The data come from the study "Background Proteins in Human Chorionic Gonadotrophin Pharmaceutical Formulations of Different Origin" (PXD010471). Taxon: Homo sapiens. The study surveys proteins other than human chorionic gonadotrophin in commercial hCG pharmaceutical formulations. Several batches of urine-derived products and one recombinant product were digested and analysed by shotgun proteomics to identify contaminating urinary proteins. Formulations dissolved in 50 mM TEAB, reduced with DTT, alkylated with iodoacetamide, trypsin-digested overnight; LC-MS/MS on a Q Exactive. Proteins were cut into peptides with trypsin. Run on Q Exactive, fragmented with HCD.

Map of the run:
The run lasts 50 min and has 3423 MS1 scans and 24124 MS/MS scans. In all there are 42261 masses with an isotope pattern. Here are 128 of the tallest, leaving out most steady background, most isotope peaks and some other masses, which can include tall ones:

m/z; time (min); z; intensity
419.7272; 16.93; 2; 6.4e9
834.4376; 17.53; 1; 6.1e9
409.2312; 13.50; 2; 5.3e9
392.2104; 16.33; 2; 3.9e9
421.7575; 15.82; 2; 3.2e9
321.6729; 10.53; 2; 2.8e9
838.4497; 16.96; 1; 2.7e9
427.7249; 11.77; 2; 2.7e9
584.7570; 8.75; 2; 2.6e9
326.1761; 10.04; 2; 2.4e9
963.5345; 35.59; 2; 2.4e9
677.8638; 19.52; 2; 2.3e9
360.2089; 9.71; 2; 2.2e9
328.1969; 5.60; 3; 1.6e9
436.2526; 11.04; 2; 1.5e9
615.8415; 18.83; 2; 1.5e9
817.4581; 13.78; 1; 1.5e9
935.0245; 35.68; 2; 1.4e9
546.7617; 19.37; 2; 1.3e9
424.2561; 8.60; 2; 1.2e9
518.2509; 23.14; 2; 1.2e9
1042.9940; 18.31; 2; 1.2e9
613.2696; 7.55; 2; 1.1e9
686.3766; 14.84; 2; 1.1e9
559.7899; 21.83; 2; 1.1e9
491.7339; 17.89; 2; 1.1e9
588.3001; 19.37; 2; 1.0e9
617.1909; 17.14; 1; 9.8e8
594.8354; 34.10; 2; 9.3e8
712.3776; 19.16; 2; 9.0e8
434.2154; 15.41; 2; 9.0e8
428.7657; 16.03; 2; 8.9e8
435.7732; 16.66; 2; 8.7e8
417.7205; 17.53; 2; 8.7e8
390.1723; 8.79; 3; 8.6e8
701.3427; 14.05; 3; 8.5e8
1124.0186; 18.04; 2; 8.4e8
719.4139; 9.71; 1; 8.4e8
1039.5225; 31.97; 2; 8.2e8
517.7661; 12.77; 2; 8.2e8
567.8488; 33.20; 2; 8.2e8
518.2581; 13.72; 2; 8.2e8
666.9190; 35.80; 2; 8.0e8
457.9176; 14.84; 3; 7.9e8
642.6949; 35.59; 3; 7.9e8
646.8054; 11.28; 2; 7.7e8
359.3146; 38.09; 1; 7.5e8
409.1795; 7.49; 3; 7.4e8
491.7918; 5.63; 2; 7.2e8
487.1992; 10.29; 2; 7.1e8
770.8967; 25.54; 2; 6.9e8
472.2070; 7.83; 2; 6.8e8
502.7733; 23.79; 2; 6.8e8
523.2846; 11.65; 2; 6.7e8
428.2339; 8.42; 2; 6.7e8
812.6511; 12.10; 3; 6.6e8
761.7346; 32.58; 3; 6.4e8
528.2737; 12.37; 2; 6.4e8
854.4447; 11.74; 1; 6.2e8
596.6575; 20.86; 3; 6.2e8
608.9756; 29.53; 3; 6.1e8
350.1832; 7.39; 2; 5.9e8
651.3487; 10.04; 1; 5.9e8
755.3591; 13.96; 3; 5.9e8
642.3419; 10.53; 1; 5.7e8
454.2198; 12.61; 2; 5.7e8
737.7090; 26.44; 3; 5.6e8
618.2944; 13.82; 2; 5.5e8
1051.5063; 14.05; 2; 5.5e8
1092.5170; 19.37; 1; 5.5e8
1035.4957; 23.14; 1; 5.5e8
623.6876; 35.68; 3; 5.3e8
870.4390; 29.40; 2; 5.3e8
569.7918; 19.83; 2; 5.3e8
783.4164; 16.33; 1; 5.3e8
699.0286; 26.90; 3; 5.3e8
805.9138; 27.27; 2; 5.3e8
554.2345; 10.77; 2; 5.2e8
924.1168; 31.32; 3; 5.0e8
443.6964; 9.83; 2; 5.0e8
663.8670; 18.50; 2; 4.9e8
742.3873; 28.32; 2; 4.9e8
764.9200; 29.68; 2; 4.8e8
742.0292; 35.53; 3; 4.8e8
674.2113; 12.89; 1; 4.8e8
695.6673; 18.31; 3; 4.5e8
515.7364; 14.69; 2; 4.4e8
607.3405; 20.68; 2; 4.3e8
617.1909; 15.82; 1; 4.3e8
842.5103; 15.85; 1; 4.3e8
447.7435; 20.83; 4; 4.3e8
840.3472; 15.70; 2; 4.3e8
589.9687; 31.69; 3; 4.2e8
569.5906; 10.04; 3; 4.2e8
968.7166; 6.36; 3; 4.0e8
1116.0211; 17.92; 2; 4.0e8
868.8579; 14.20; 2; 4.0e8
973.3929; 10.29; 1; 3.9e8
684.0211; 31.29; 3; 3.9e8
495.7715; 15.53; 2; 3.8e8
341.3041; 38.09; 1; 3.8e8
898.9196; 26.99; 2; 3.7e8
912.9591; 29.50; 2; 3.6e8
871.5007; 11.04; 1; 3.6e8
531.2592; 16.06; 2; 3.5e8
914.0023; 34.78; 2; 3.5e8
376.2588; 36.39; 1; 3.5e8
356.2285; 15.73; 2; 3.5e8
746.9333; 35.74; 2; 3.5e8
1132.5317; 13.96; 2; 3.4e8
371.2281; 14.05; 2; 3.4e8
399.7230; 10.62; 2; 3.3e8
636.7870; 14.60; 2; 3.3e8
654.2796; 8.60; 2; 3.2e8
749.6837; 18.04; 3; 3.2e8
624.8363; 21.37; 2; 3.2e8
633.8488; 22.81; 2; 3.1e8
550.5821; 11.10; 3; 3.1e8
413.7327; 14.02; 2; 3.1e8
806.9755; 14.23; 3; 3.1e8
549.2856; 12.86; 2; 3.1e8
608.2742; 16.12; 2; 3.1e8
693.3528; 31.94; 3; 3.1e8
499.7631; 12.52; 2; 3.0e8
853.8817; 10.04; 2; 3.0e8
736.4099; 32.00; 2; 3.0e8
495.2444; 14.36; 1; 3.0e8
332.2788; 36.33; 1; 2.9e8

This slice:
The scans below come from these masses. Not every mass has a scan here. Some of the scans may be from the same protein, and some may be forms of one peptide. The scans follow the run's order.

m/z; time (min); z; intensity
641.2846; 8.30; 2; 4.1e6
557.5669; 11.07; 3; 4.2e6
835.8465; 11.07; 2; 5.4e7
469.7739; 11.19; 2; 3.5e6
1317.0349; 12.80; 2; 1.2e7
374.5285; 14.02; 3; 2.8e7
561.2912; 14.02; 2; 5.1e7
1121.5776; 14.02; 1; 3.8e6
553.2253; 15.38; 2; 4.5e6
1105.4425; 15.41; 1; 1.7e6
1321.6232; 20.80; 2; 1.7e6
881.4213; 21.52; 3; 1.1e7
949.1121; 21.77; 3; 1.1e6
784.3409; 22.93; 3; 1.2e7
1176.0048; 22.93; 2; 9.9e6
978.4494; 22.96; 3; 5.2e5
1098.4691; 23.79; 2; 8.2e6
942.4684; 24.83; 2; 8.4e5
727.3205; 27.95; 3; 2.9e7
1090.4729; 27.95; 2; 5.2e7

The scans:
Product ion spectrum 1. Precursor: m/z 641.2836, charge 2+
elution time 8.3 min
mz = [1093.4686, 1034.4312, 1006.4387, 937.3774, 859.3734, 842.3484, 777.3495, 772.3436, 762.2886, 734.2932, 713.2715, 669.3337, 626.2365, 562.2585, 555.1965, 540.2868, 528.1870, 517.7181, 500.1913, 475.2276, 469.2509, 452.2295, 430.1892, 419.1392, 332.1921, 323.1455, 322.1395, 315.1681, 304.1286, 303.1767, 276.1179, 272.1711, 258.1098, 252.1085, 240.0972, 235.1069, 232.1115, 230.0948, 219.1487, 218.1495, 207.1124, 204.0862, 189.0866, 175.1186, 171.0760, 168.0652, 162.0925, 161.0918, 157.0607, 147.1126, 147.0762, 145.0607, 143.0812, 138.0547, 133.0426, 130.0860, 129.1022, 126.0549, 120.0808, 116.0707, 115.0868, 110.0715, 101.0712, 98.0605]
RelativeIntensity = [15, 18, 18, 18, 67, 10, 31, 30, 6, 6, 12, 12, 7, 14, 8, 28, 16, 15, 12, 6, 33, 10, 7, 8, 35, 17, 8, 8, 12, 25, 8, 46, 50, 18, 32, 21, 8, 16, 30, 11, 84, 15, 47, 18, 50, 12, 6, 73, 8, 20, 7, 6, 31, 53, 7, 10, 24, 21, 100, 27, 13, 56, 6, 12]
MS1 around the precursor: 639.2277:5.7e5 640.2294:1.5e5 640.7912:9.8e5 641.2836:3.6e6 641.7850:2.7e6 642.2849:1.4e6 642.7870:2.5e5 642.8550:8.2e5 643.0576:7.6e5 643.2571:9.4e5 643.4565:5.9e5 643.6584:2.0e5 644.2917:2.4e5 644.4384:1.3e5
Marked peaks: 147.1126 y1 +K, 218.1495 y2 +A, 332.1921 y3 +N, 469.2509 y4 +H, 540.2868 y5 +A, 669.3337 y6 +E, 772.3436 y7 +C, 859.3734 y8 +S, 430.1892 y8²⁺, 1006.4387 y9 +F, 1093.4686 y10 +S, 189.0866 b2 +TS, 276.1179 b3 +S, 129.1022 y1-H2O, 130.0860 y1-NH3, 315.1681 y3-NH3, 842.3484 y8-NH3, 171.0760 b2-H2O, 258.1098 b3-H2O, 161.0918 a2, 207.1124 int SF-CO, 235.1069 int SF, 252.1085 int HN, 304.1286 int SSF-H2O, 322.1395 int SSF, 323.1455 int AHN, 110.0715 immonium H, 120.0808 immonium F
Best candidate: TSSFSCEAHNAK 0.99
Source protein: Tyrosine-protein kinase receptor UFO (AXL, P30530)

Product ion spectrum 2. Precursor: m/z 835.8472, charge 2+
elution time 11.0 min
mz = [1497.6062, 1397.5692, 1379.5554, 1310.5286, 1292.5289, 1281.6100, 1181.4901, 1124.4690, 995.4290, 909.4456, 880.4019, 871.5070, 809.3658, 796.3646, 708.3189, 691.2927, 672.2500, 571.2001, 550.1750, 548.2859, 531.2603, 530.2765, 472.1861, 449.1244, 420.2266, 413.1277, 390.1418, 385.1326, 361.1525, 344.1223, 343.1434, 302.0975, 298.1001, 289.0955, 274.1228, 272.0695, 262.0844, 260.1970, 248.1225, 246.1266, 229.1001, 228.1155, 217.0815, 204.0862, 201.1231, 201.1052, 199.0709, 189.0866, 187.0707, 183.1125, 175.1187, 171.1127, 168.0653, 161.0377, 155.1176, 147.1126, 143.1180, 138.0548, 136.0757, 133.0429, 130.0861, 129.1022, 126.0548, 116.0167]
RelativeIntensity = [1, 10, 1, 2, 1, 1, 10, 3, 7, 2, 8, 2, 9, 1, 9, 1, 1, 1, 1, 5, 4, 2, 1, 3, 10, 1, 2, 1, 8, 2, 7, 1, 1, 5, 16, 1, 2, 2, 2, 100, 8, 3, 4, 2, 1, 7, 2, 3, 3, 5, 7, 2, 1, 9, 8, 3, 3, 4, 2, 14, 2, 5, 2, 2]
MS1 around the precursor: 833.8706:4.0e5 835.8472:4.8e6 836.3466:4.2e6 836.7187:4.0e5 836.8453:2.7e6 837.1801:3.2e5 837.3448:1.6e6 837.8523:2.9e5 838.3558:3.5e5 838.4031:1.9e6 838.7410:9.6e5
Marked peaks: 147.1126 y1 +K, 260.1970 y2 +L, 420.2266 y3 +C(cam), 548.2859 y4 +Q, 708.3189 y5 +C(cam), 809.3658 y6 +T, 880.4019 y7 +A, 995.4290 y8 +D, 1124.4690 y9 +E, 1181.4901 y10 +G, 1310.5286 y11 +E, 1397.5692 y12 +S, 274.1228 b2 +C(cam)I, 361.1525 b3 +S, 129.1022 y1-H2O, 130.0861 y1-NH3, 530.2765 y4-H2O, 531.2603 y4-NH3, 691.2927 y5-NH3, 1292.5289 y11-H2O, 1379.5554 y12-H2O, 343.1434 b3-H2O, 472.1861 b4-H2O, 133.0429 a1, 246.1266 a2, 183.1125 int IS-H2O, 187.0707 int EG, 189.0866 int SE-CO, 199.0709 int SE-H2O, 201.1231 int IS, 217.0815 int SE, 262.0844 int TC(cam), 289.0955 int C(cam)Q, 302.0975 int GED, 390.1418 int TC(cam)Q, 449.1244 int C(cam)QC(cam), 550.1750 int TC(cam)QC(cam)
Best candidate: C(cam)ISEGEDATC(cam)QC(cam)LK 0.99
Source protein: Pro-epidermal growth factor (EGF, P01133)

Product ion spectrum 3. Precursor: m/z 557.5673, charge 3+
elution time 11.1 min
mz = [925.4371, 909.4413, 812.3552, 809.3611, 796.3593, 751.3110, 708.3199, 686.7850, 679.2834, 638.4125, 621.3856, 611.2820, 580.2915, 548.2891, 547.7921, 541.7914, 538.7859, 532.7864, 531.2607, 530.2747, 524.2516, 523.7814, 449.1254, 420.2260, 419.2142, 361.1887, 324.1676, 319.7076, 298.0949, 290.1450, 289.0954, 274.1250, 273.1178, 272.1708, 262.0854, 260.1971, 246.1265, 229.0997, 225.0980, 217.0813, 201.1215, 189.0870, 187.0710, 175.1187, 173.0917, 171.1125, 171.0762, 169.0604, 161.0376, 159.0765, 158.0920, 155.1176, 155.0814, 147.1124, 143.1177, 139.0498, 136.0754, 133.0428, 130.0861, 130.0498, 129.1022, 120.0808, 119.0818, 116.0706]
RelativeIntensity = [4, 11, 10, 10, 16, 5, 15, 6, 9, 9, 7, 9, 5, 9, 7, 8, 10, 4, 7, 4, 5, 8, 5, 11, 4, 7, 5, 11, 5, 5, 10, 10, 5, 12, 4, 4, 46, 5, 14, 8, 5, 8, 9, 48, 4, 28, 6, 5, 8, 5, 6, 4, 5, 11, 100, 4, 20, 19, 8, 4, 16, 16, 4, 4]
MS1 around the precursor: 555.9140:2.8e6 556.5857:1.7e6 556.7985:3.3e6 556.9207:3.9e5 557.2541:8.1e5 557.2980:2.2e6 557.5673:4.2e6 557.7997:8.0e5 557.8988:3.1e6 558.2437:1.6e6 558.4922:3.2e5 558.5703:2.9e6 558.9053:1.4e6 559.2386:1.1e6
The same neutral mass as scan 2, in a different charge state and at about the same time. Recurring here: scan 2's b2, y1, y2, y3, y4, y5 and y6.
Marked peaks: 147.1124 y1 +K, 260.1971 y2 +L, 420.2260 y3 +C(cam), 548.2891 y4 +Q, 708.3199 y5 +C(cam), 809.3611 y6 +T, 274.1250 b2 +C(cam)I, 129.1022 y1-H2O, 130.0861 y1-NH3, 530.2747 y4-H2O, 531.2607 y4-NH3, 133.0428 a1, 246.1265 a2, 449.1254 int C(cam)QC(cam)
Best candidate: C(cam)ISEGEDATC(cam)QC(cam)LK 0.99
Source protein: Pro-epidermal growth factor (EGF, P01133)

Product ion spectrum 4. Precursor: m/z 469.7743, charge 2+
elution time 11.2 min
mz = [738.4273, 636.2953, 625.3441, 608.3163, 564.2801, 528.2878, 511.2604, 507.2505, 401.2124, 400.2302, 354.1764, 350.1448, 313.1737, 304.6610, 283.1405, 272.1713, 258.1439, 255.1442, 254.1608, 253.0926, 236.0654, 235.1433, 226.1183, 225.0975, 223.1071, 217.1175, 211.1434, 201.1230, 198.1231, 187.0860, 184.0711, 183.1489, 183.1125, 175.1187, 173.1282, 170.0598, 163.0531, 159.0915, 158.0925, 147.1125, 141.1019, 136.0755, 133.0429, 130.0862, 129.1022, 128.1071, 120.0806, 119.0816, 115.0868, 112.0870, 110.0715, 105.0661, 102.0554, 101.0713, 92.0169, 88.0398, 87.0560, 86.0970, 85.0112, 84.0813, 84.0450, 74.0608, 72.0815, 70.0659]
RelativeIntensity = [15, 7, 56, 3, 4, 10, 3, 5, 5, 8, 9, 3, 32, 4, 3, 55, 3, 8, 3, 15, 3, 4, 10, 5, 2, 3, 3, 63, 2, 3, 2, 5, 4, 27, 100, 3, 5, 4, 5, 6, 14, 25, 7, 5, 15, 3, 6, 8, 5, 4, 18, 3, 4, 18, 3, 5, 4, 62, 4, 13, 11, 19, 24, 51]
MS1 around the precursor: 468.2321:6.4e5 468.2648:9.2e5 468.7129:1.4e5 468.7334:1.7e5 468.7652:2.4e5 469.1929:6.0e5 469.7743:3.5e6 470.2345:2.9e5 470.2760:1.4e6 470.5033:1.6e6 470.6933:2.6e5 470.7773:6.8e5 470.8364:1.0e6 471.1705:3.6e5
Marked peaks: 175.1187 y1 +R, 272.1713 y2 +P, 400.2302 y3 +Q, 528.2878 y4 +Q, 625.3441 y5 +P, 313.1737 y5²⁺, 738.4273 y6 +L, 201.1230 b2 +TV, 158.0925 y1-NH3, 254.1608 y2-H2O, 255.1442 y2-NH3, 511.2604 y4-NH3, 608.3163 y5-NH3, 304.6610 y5-NH3²⁺, 183.1125 b2-H2O, 74.0608 a1, 173.1282 a2, 183.1489 int LP-CO, 198.1231 int PQ-CO, 211.1434 int LP, 226.1183 int PQ, 354.1764 int PQQ, 70.0659 immonium P, 72.0815 immonium V, 84.0450 immonium Q-NH3, 86.0970 immonium L/I, 101.0713 immonium Q, 112.0870 immonium R-NH3
Best candidate: TVLPQQPR 0.99
Source protein: Tyrosine-protein kinase receptor UFO (AXL, P30530)

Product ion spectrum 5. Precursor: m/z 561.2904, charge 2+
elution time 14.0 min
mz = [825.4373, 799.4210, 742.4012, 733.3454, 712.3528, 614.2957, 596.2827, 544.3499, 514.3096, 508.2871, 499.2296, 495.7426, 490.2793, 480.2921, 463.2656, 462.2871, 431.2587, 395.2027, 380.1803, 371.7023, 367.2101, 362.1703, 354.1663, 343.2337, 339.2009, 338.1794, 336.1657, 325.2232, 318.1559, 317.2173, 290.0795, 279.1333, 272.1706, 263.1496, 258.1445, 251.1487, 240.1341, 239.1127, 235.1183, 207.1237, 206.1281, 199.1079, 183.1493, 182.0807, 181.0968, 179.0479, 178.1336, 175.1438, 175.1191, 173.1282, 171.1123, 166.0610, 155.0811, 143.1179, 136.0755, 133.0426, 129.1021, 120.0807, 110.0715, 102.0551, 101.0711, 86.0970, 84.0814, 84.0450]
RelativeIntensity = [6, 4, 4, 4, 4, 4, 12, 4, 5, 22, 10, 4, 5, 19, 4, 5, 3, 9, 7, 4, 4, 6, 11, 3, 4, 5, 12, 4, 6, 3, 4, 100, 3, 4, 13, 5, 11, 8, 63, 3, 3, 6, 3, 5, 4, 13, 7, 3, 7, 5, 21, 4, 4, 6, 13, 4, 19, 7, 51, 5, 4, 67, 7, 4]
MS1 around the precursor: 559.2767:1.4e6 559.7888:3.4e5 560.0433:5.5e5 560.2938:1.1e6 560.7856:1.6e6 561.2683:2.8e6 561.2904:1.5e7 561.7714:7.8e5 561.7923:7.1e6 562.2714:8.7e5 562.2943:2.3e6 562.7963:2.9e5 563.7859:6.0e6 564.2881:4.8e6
Marked peaks: 182.0807 y1 +Y, 279.1333 y2 +P, 380.1803 y3 +T, 614.2957 y5 +PH, 171.1123 b2 +LG, 258.1445 b3 +S, 508.2871 b5 +LH, 742.4012 b7 +PH, 371.7023 b7²⁺, 362.1703 y3-H2O, 499.2296 y4-H2O, 596.2827 y5-H2O, 733.3454 y6-H2O, 495.7426 y9-H2O²⁺, 240.1341 b3-H2O, 490.2793 b5-H2O, 825.4373 b8-H2O, 143.1179 a2, 480.2921 a5, 181.0968 int TP-H2O, 199.1079 int TP, 207.1237 int HP-CO, 235.1183 int HP, 239.1127 int HT, 251.1487 int LH, 318.1559 int PHT-H2O, 336.1657 int PHT, 338.1794 int SLH, 395.2027 int GSLH, 86.0970 immonium L/I, 110.0715 immonium H, 136.0755 immonium Y
Best candidate: LGSLHPHTPY 0.99
Source protein: Tyrosine-protein kinase receptor UFO (AXL, P30530)

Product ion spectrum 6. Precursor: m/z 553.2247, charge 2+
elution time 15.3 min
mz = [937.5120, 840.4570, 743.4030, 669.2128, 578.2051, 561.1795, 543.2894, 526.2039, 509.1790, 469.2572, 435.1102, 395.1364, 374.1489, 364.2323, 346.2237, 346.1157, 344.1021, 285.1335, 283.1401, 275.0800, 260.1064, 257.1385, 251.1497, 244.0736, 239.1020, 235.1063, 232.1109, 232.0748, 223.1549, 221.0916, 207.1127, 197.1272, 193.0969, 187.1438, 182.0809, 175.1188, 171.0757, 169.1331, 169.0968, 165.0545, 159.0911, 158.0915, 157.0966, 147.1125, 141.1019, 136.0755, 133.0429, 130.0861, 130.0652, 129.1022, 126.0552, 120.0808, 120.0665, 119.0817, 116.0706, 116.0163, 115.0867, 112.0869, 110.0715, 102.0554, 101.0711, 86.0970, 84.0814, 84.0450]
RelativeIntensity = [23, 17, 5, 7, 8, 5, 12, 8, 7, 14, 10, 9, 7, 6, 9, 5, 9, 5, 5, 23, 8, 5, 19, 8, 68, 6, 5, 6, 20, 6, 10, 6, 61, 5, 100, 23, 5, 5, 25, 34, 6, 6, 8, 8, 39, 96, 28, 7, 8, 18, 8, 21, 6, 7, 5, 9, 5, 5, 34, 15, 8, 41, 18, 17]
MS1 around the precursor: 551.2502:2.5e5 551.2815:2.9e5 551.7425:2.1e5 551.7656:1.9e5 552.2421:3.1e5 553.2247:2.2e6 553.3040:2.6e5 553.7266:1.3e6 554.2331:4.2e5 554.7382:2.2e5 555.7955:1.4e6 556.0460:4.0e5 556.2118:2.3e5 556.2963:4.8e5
Marked peaks: 182.0809 y1 +Y, 239.1020 y2 +G, 235.1063 b2 +YA, 395.1364 b3 +C(cam), 509.1790 b4 +N, 669.2128 b5 +C(cam), 221.0916 y2-H2O, 207.1127 a2, 346.1157 int AC(cam)N, 374.1489 int NC(cam)V, 435.1102 int C(cam)NC(cam), 133.0429 immonium C(cam), 136.0755 immonium Y
Best candidate: YAC(cam)NC(cam)VVGY 0.99
Source protein: Pro-epidermal growth factor (EGF, P01133)

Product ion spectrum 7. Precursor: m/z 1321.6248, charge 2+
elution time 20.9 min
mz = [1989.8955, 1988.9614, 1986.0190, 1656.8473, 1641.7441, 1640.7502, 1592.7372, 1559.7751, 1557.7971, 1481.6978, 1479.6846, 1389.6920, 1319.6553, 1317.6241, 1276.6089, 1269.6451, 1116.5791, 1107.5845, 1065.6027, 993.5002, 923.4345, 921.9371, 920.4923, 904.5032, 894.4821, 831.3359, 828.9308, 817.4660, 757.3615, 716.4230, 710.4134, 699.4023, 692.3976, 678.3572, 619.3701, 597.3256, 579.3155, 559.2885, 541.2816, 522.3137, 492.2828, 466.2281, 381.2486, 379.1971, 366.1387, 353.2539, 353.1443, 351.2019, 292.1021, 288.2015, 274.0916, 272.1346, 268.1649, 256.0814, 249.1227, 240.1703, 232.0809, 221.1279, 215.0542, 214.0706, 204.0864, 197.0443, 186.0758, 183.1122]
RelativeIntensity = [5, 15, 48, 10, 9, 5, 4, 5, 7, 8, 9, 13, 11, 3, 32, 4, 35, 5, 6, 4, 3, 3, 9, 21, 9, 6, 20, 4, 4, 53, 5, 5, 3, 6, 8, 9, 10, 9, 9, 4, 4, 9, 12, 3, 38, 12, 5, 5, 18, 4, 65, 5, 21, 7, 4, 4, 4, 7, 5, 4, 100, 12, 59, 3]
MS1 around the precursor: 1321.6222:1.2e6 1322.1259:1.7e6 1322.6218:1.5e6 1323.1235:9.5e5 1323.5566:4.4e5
Marked peaks: 288.2015 y2 +LR, 522.3137 y4 +PH, 619.3701 y5 +P, 716.4230 y6 +P, 817.4660 y7 +T, 904.5032 y8 +S, 1116.5791 y10 +PD, 1276.6089 y11 +C(cam), 1389.6920 y12 +I, 1559.7751 y14 +GL, 1656.8473 y15 +P, 828.9308 y15²⁺, 597.3256 b6, 710.4134 b7 +I, 699.4023 y6-NH3, 183.1122 b2-H2O, 466.2281 b5-H2O, 579.3155 b6-H2O, 692.3976 b7-H2O, 186.0758 oxonium HexNAc-H2O, 204.0864 oxonium HexNAc, 274.0916 oxonium NeuAc-H2O, 292.1021 oxonium NeuAc, 366.1387 oxonium HexHexNAc, 993.5002 Y0²⁺, 1986.0190 Y0, 268.1649 int PGL, 381.2486 int PGLI, 541.2816 int PGLIC(cam)
Best candidate: LSEPGLIC(cam)PDSTPPPHLR with O-linked sugar of composition HexNAc1Hex1NeuAc1 (+656.228 Da) (unlocalised) 0.90
Source protein: Pro-epidermal growth factor (EGF, P01133)

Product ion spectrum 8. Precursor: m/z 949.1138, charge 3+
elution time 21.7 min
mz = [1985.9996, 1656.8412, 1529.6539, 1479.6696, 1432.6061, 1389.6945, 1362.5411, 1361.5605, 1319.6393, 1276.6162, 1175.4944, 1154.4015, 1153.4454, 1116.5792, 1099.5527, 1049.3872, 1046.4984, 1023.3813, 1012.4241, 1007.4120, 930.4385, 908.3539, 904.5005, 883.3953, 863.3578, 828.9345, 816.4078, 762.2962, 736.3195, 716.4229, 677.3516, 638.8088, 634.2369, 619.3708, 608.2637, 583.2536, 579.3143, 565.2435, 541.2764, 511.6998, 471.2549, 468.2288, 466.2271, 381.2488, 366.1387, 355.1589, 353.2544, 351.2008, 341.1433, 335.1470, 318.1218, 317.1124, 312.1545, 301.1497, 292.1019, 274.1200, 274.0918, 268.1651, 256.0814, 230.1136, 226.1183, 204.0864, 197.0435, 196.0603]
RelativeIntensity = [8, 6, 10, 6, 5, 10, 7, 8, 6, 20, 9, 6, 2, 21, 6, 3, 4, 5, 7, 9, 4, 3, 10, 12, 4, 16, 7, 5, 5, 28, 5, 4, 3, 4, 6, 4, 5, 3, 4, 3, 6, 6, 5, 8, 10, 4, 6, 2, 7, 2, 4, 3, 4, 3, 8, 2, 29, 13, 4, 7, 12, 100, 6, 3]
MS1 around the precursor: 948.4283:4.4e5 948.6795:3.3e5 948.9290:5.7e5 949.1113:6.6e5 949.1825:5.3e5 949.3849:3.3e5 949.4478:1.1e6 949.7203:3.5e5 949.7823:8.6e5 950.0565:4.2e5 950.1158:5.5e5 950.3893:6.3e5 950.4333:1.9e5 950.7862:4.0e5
Marked peaks: 619.3708 y5, 716.4229 y6 +P, 904.5005 y8 +ST, 1116.5792 y10 +PD, 1276.6162 y11 +C(cam), 638.8088 y11²⁺, 1389.6945 y12 +I, 1656.8412 y15 +PGL, 828.9345 y15²⁺, 1099.5527 y10-NH3, 312.1545 b3-H2O, 466.2271 b5-H2O, 579.3143 b6-H2O, 204.0864 oxonium HexNAc, 274.0918 oxonium NeuAc-H2O, 292.1019 oxonium NeuAc, 366.1387 oxonium HexHexNAc, 1985.9996 Y0, 268.1651 int PGL, 274.1200 int IC(cam), 381.2488 int PGLI, 541.2764 int PGLIC(cam)
Best candidate: LSEPGLIC(cam)PDSTPPPHLR with O-linked sugar of composition HexNAc2Hex1NeuAc1 (+859.307 Da); the site is not settled 0.90
Source protein: Pro-epidermal growth factor (EGF, P01133)

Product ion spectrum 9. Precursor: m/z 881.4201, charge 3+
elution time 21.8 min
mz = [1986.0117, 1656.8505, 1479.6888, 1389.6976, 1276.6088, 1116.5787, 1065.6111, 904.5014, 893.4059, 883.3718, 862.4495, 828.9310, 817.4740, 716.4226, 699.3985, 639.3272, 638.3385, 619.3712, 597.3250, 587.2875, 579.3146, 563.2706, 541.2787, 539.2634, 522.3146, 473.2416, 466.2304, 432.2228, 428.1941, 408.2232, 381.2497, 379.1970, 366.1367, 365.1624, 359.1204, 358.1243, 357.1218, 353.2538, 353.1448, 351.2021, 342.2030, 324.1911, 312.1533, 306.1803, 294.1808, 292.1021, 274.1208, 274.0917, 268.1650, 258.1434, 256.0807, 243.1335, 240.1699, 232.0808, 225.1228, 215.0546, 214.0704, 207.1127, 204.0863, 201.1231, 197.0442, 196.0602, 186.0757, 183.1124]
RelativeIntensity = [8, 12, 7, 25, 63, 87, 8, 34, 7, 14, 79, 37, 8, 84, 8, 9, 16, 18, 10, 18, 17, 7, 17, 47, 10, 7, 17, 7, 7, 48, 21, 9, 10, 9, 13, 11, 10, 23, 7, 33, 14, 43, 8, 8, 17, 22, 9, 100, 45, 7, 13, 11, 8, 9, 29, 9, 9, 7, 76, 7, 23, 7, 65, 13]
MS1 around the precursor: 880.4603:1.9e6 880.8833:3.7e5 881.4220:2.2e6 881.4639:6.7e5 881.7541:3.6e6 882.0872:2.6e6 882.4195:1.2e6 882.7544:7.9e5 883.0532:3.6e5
Marked peaks: 522.3146 y4, 619.3712 y5 +P, 716.4226 y6 +P, 817.4740 y7 +T, 904.5014 y8 +S, 1116.5787 y10 +PD, 1276.6088 y11 +C(cam), 1389.6976 y12 +I, 1656.8505 y15 +PGL, 828.9310 y15²⁺, 201.1231 b2 +LS, 597.3250 b6, 699.3985 y6-NH3, 183.1124 b2-H2O, 312.1533 b3-H2O, 466.2304 b5-H2O, 579.3146 b6-H2O, 186.0757 oxonium HexNAc-H2O, 204.0863 oxonium HexNAc, 274.0917 oxonium NeuAc-H2O, 292.1021 oxonium NeuAc, 366.1367 oxonium HexHexNAc, 1986.0117 Y0, 268.1650 int PGL, 274.1208 int IC(cam), 381.2497 int PGLI, 541.2787 int PGLIC(cam), 638.3385 int PGLIC(cam)P
Best candidate: LSEPGLIC(cam)PDSTPPPHLR with O-linked sugar of composition HexNAc1Hex1NeuAc1 (+656.228 Da); the site is not settled 0.90
Source protein: Pro-epidermal growth factor (EGF, P01133)

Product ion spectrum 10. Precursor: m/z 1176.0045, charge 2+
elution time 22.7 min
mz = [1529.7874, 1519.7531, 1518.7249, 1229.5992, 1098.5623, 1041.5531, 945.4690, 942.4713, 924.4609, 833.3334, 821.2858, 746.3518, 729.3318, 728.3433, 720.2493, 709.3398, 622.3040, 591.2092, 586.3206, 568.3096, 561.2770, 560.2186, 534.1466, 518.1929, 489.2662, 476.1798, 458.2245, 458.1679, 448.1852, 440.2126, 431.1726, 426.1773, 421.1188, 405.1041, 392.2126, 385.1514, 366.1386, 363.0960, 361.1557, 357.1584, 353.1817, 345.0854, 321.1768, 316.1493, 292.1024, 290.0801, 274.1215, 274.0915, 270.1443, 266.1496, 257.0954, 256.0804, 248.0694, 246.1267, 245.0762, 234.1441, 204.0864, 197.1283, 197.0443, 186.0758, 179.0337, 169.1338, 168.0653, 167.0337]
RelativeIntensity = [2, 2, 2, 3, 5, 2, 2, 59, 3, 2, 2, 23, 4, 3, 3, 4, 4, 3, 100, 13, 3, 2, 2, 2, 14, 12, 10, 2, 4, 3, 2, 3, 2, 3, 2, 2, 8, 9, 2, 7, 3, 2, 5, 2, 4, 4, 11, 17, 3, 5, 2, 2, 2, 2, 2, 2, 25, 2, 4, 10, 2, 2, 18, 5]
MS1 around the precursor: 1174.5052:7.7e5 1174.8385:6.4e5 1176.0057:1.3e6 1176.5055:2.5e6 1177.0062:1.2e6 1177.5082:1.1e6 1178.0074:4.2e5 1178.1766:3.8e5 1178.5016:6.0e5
Marked peaks: 234.1441 y2 +SK, 321.1768 y3 +S, 392.2126 y4 +A, 489.2662 y5 +P, 586.3206 y6 +P, 746.3518 y7 +C(cam), 942.4713 y9 +PV, 1098.5623 y11 +GV, 1229.5992 y12 +M, 274.1215 b2 +LC(cam), 361.1557 b3 +S, 476.1798 b4 +D, 833.3334 b7 +IDE, 568.3096 y6-H2O, 728.3433 y7-H2O, 729.3318 y7-NH3, 924.4609 y9-H2O, 458.1679 b4-H2O, 246.1267 a2, 448.1852 a4, 169.1338 int VP-CO, 197.1283 int VP, 245.0762 int DE, 248.0694 int C(cam)S, 266.1496 int PPA, 290.0801 int EC(cam), 316.1493 int SDI, 345.0854 int C(cam)SD-H2O, 353.1817 int PPAS, 357.1584 int PVC(cam), 363.0960 int C(cam)SD, 405.1041 int DEC(cam), 421.1188 int C(cam)EM, 426.1773 int C(cam)PPA, 440.2126 int PPASS, 518.1929 int IDEC(cam), 534.1466 int DEC(cam)E, 622.3040 int PVC(cam)PPA
Best candidate: LC(cam)SDIDEC(cam)EMGVPVC(cam)PPASSK 0.99
Source protein: Pro-epidermal growth factor (EGF, P01133)

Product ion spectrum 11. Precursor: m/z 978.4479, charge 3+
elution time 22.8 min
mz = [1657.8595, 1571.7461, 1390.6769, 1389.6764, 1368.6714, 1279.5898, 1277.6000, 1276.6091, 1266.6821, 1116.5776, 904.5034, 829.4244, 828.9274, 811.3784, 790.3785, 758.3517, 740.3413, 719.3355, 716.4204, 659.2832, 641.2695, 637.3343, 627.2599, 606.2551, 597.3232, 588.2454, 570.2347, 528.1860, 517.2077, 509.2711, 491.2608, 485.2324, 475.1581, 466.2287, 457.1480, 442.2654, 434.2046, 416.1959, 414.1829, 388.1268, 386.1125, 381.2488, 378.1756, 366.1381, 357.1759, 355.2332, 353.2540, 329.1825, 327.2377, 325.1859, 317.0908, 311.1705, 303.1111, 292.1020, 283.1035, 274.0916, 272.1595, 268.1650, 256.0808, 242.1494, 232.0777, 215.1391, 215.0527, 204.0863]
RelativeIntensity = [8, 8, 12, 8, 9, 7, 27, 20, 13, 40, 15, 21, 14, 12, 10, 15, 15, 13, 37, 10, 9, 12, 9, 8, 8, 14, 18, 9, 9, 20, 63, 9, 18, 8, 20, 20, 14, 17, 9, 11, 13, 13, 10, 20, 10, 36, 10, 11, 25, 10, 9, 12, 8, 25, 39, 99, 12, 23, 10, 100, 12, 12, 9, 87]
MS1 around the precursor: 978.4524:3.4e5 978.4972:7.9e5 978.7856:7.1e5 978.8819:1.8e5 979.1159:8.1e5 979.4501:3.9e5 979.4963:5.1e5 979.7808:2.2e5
Marked peaks: -
Best candidate: no reliable match

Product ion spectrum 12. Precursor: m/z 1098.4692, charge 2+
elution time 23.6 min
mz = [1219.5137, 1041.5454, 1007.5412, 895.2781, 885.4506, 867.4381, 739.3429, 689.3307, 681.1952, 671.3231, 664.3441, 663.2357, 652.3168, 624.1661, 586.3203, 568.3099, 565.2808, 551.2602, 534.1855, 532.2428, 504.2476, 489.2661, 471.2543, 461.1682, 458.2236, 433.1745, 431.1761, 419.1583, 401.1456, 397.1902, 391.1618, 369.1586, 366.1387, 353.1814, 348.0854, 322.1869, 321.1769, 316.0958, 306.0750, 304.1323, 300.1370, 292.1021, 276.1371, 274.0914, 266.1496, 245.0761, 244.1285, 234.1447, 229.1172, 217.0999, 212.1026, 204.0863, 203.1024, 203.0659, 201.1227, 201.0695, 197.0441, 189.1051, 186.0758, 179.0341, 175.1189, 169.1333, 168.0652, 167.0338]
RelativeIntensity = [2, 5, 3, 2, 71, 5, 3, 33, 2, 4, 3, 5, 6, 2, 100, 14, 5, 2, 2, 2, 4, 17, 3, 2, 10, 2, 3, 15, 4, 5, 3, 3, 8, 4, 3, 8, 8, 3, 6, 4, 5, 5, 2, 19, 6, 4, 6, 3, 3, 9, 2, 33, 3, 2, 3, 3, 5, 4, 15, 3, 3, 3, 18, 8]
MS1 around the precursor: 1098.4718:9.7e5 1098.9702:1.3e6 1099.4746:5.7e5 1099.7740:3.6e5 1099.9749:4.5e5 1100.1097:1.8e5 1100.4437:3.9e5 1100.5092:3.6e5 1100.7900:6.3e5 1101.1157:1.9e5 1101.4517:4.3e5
Against scan 10, the neutral mass is about 155.07 Da lighter. Shared peaks include scan 10's y2, y3, y5 and y6.
Marked peaks: 234.1447 y2 +SK, 321.1769 y3 +S, 489.2661 y5 +PA, 586.3203 y6 +P, 689.3307 y7 +C, 885.4506 y9 +PV, 1041.5454 y11 +GV, 217.0999 b2 +LC, 304.1323 b3 +S, 419.1583 b4 +D, 532.2428 b5 +I, 471.2543 y5-H2O, 568.3099 y6-H2O, 671.3231 y7-H2O, 867.4381 y9-H2O, 401.1456 b4-H2O, 189.1051 a2, 276.1371 a3, 391.1618 a4, 504.2476 a5, 201.0695 int CP, 201.1227 int DI-CO, 203.0659 int SD, 229.1172 int DI, 245.0761 int DE, 266.1496 int PPA, 300.1370 int PVC, 306.0750 int CSD, 348.0854 int DEC, 353.1814 int PPAS, 369.1586 int CPPA, 397.1902 int PVCP, 431.1761 int SDID, 433.1745 int EM(ox)GV, 461.1682 int IDEC, 565.2808 int PVCPPA
Best candidate: LCSDIDECEM(ox)GVPVCPPASSK 0.99
Source protein: Pro-epidermal growth factor (EGF, P01133)

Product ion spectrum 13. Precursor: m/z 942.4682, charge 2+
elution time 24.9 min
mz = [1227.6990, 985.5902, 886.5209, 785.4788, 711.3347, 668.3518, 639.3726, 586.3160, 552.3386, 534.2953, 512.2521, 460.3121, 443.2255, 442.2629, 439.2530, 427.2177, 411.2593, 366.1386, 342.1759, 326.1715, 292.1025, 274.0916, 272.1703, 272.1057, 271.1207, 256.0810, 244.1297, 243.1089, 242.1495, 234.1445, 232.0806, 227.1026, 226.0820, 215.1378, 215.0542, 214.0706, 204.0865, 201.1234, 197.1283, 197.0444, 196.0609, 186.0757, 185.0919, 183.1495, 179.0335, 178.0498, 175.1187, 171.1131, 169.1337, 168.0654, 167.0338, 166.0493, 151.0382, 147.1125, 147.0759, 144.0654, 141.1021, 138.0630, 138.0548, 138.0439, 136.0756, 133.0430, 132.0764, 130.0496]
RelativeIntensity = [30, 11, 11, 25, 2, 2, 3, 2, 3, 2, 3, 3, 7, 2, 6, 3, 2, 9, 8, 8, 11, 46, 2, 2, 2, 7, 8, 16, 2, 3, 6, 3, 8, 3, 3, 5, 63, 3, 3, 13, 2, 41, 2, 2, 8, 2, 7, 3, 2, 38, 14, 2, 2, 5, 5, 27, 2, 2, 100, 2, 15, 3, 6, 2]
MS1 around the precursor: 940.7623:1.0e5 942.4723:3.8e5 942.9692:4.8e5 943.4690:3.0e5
Marked peaks: 147.1125 y1 +K, 234.1445 y2 +S, 460.3121 y4 +IL, 785.4788 y7 +PLD, 886.5209 y8 +T, 985.5902 y9 +V, 243.1089 b2 +NQ, 342.1759 b3 +V, 443.2255 b4 +T, 226.0820 b2-NH3, 138.0548 oxonium HexNAc fragment, 144.0654 oxonium HexNAc fragment, 168.0654 oxonium HexNAc-2H2O, 186.0757 oxonium HexNAc-H2O, 204.0865 oxonium HexNAc, 274.0916 oxonium NeuAc-H2O, 292.1025 oxonium NeuAc, 366.1386 oxonium HexHexNAc, 1227.6990 Y0, 201.1234 int VT, 326.1715 int PLD, 411.2593 int VTPL, 427.2177 int TPLD, 439.2530 int PLDI, 552.3386 int PLDIL, 639.3726 int PLDILS
Best candidate: NQVTPLDILSK + O-linked sugar of composition HexNAc1Hex1NeuAc1 (+656.228 Da) (site open) 0.90
Source protein: Pro-epidermal growth factor (EGF, P01133)

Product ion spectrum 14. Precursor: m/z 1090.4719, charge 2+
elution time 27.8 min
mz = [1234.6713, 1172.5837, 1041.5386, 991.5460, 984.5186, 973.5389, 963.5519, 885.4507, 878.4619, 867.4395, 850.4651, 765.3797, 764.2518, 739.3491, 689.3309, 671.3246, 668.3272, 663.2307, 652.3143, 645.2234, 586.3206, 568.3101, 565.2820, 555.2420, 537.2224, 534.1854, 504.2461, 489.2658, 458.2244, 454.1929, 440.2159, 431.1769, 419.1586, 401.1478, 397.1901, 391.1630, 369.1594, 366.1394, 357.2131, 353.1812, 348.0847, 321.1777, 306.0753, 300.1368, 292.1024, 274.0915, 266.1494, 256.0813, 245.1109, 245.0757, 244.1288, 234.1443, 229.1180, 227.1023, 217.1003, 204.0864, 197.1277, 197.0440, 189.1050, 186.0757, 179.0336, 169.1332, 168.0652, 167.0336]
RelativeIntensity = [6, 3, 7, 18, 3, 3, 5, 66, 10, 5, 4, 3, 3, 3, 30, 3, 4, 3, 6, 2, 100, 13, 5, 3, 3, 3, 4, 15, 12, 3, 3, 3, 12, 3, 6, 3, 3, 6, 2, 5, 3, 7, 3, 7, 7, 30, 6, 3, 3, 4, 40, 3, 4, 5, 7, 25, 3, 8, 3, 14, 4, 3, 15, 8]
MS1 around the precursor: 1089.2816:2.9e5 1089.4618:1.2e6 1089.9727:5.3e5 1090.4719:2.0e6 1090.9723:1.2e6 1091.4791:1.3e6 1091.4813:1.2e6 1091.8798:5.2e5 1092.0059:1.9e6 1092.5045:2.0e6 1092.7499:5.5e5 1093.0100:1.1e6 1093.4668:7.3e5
Compared with scan 10, the neutral mass is about 171.07 Da lighter. Recurring here: scan 10's y2, y3, y5 and y6.
Marked peaks: 234.1443 y2 +SK, 321.1777 y3 +S, 489.2658 y5 +PA, 586.3206 y6 +P, 689.3309 y7 +C, 885.4507 y9 +PV, 984.5186 y10 +V, 1041.5386 y11 +G, 1172.5837 y12 +M, 217.1003 b2 +LC, 419.1586 b4 +SD, 568.3101 y6-H2O, 671.3246 y7-H2O, 867.4395 y9-H2O, 401.1478 b4-H2O, 189.1050 a2, 391.1630 a4, 169.1332 int VP-CO, 197.1277 int VP, 229.1180 int DI, 245.0757 int DE, 266.1494 int PPA, 300.1368 int PVC, 306.0753 int CSD, 348.0847 int DEC, 353.1812 int PPAS, 369.1594 int CPPA, 397.1901 int PVCP, 431.1769 int SDID, 440.2159 int PPASS, 565.2820 int PVCPPA
Best candidate: LCSDIDECEMGVPVCPPASSK 0.99
Source protein: Pro-epidermal growth factor (EGF, P01133)

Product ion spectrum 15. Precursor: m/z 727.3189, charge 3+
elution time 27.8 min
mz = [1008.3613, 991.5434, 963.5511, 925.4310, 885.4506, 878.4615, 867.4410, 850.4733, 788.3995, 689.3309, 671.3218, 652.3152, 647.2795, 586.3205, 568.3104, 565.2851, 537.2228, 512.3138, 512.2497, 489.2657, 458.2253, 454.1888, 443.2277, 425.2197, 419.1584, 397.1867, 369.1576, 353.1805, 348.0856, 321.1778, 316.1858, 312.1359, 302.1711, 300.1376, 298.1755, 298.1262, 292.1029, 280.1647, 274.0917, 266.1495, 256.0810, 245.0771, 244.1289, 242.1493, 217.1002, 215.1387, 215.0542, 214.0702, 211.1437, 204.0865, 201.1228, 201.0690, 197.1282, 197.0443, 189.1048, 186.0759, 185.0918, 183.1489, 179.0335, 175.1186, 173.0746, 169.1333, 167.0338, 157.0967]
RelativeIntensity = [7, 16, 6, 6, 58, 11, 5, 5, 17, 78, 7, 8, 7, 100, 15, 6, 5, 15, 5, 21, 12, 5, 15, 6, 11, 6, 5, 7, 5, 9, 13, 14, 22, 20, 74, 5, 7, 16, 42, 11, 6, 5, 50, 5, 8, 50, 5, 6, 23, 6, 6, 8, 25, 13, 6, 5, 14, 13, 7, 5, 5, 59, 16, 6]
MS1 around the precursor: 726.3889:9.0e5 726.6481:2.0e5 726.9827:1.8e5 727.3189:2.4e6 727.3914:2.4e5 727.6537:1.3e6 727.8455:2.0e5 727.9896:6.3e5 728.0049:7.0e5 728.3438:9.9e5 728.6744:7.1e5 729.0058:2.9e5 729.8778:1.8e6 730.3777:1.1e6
The same neutral mass as scan 14, at another charge and at about the same time. Recurring here: that scan's b2, b4, y3, y5, y6, y7 and y9.
Marked peaks: 321.1778 y3 +SSK, 489.2657 y5 +PA, 586.3205 y6 +P, 689.3309 y7 +C, 788.3995 y8 +V, 885.4506 y9 +P, 443.2277 y9²⁺, 217.1002 b2 +LC, 419.1584 b4 +SD, 647.2795 b6 +ID, 1008.3613 b9 +ECE, 568.3104 y6-H2O, 671.3218 y7-H2O, 867.4410 y9-H2O, 189.1048 a2, 266.1495 int PPA, 300.1376 int PVC, 348.0856 int DEC, 353.1805 int PPAS, 369.1576 int CPPA, 565.2851 int PVCPPA
Best candidate: LCSDIDECEMGVPVCPPASSK 0.99
Source protein: Pro-epidermal growth factor (EGF, P01133)

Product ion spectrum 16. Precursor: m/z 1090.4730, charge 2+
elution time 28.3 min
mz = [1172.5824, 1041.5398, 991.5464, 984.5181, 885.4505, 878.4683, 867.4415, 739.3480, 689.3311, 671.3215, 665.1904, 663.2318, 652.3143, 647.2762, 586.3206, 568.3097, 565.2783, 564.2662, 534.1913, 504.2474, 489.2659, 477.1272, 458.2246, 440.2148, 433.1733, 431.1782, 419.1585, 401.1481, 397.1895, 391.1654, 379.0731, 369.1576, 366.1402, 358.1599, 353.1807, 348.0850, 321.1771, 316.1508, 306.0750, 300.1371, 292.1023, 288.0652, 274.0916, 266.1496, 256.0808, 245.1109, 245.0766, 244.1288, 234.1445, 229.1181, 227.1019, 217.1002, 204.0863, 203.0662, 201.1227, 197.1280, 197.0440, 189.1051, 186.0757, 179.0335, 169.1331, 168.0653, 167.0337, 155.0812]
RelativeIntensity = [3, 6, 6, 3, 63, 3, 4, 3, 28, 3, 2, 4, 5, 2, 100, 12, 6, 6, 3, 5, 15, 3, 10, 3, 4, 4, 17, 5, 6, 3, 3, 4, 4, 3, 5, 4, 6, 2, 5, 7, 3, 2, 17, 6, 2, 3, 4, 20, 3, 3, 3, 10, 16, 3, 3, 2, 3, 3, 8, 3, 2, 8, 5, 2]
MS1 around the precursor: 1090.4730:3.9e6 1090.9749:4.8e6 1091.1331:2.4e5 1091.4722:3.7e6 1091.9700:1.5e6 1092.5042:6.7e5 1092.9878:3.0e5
The same precursor as scan 14. The peaks in common include that scan's y3, y5, y6, y7, y9, y10, y11 and y12.
Marked peaks: 234.1445 y2 +SK, 321.1771 y3 +S, 489.2659 y5 +PA, 586.3206 y6 +P, 689.3311 y7 +C, 885.4505 y9 +PV, 984.5181 y10 +V, 1041.5398 y11 +G, 1172.5824 y12 +M, 217.1002 b2 +LC, 419.1585 b4 +SD, 647.2762 b6 +ID, 568.3097 y6-H2O, 671.3215 y7-H2O, 867.4415 y9-H2O, 401.1481 b4-H2O, 189.1051 a2, 391.1654 a4, 169.1331 int VP-CO, 197.1280 int VP, 201.1227 int DI-CO, 203.0662 int SD, 229.1181 int DI, 245.0766 int DE, 266.1496 int PPA, 288.0652 int CSD-H2O, 300.1371 int PVC, 306.0750 int CSD, 316.1508 int SDI, 348.0850 int DEC, 353.1807 int PPAS, 358.1599 int IDE, 369.1576 int CPPA, 397.1895 int PVCP, 431.1782 int SDID, 440.2148 int PPASS, 477.1272 int DECE, 565.2783 int PVCPPA
Best candidate: LCSDIDECEMGVPVCPPASSK 0.99
Source protein: Pro-epidermal growth factor (EGF, P01133)

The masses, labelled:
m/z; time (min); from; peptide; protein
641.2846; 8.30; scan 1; TSSFSCEAHNAK; AXL
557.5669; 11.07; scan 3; C(cam)ISEGEDATC(cam)QC(cam)LK; EGF
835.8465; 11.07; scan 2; C(cam)ISEGEDATC(cam)QC(cam)LK; EGF
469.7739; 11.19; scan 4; TVLPQQPR; AXL
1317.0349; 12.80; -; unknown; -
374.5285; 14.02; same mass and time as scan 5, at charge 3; LGSLHPHTPY; AXL
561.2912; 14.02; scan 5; LGSLHPHTPY; AXL
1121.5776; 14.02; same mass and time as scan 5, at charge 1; LGSLHPHTPY; AXL
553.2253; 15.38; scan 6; YAC(cam)NC(cam)VVGY; EGF
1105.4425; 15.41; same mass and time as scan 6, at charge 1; YAC(cam)NC(cam)VVGY; EGF
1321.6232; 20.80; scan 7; LSEPGLIC(cam)PDSTPPPHLR with O-linked sugar of composition HexNAc1Hex1NeuAc1 (+656.228 Da); the site is not settled; EGF
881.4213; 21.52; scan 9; LSEPGLIC(cam)PDSTPPPHLR + O-linked sugar of composition HexNAc1Hex1NeuAc1 (+656.228 Da) (site open); EGF
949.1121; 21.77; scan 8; LSEPGLIC(cam)PDSTPPPHLR + O-linked sugar of composition HexNAc2Hex1NeuAc1 (+859.307 Da) (site open); EGF
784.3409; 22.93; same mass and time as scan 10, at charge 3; LC(cam)SDIDEC(cam)EMGVPVC(cam)PPASSK; EGF
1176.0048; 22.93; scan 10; LC(cam)SDIDEC(cam)EMGVPVC(cam)PPASSK; EGF
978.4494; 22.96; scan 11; unknown; -
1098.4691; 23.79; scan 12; LCSDIDECEM(ox)GVPVCPPASSK; EGF
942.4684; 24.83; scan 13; NQVTPLDILSK and O-linked sugar of composition HexNAc1Hex1NeuAc1 (+656.228 Da), position not fixed by the fragments; EGF
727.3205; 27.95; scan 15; LCSDIDECEMGVPVCPPASSK; EGF
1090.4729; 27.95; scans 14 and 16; LCSDIDECEMGVPVCPPASSK; EGF

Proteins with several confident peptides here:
- Scans 1, 4 and 5: 3 peptides of Tyrosine-protein kinase receptor UFO (AXL, P30530). These scans cover residues 200-211, 222-229 and 296-305 of its 894 residues.
- Scans 2, 3, 6, 7, 8, 9, 10, 12, 13, 14, 15 and 16: 5 peptides of Pro-epidermal growth factor (EGF, P01133). These scans cover residues 798-808, 846-859, 867-887, 944-961 and 999-1007 of its 1207 residues.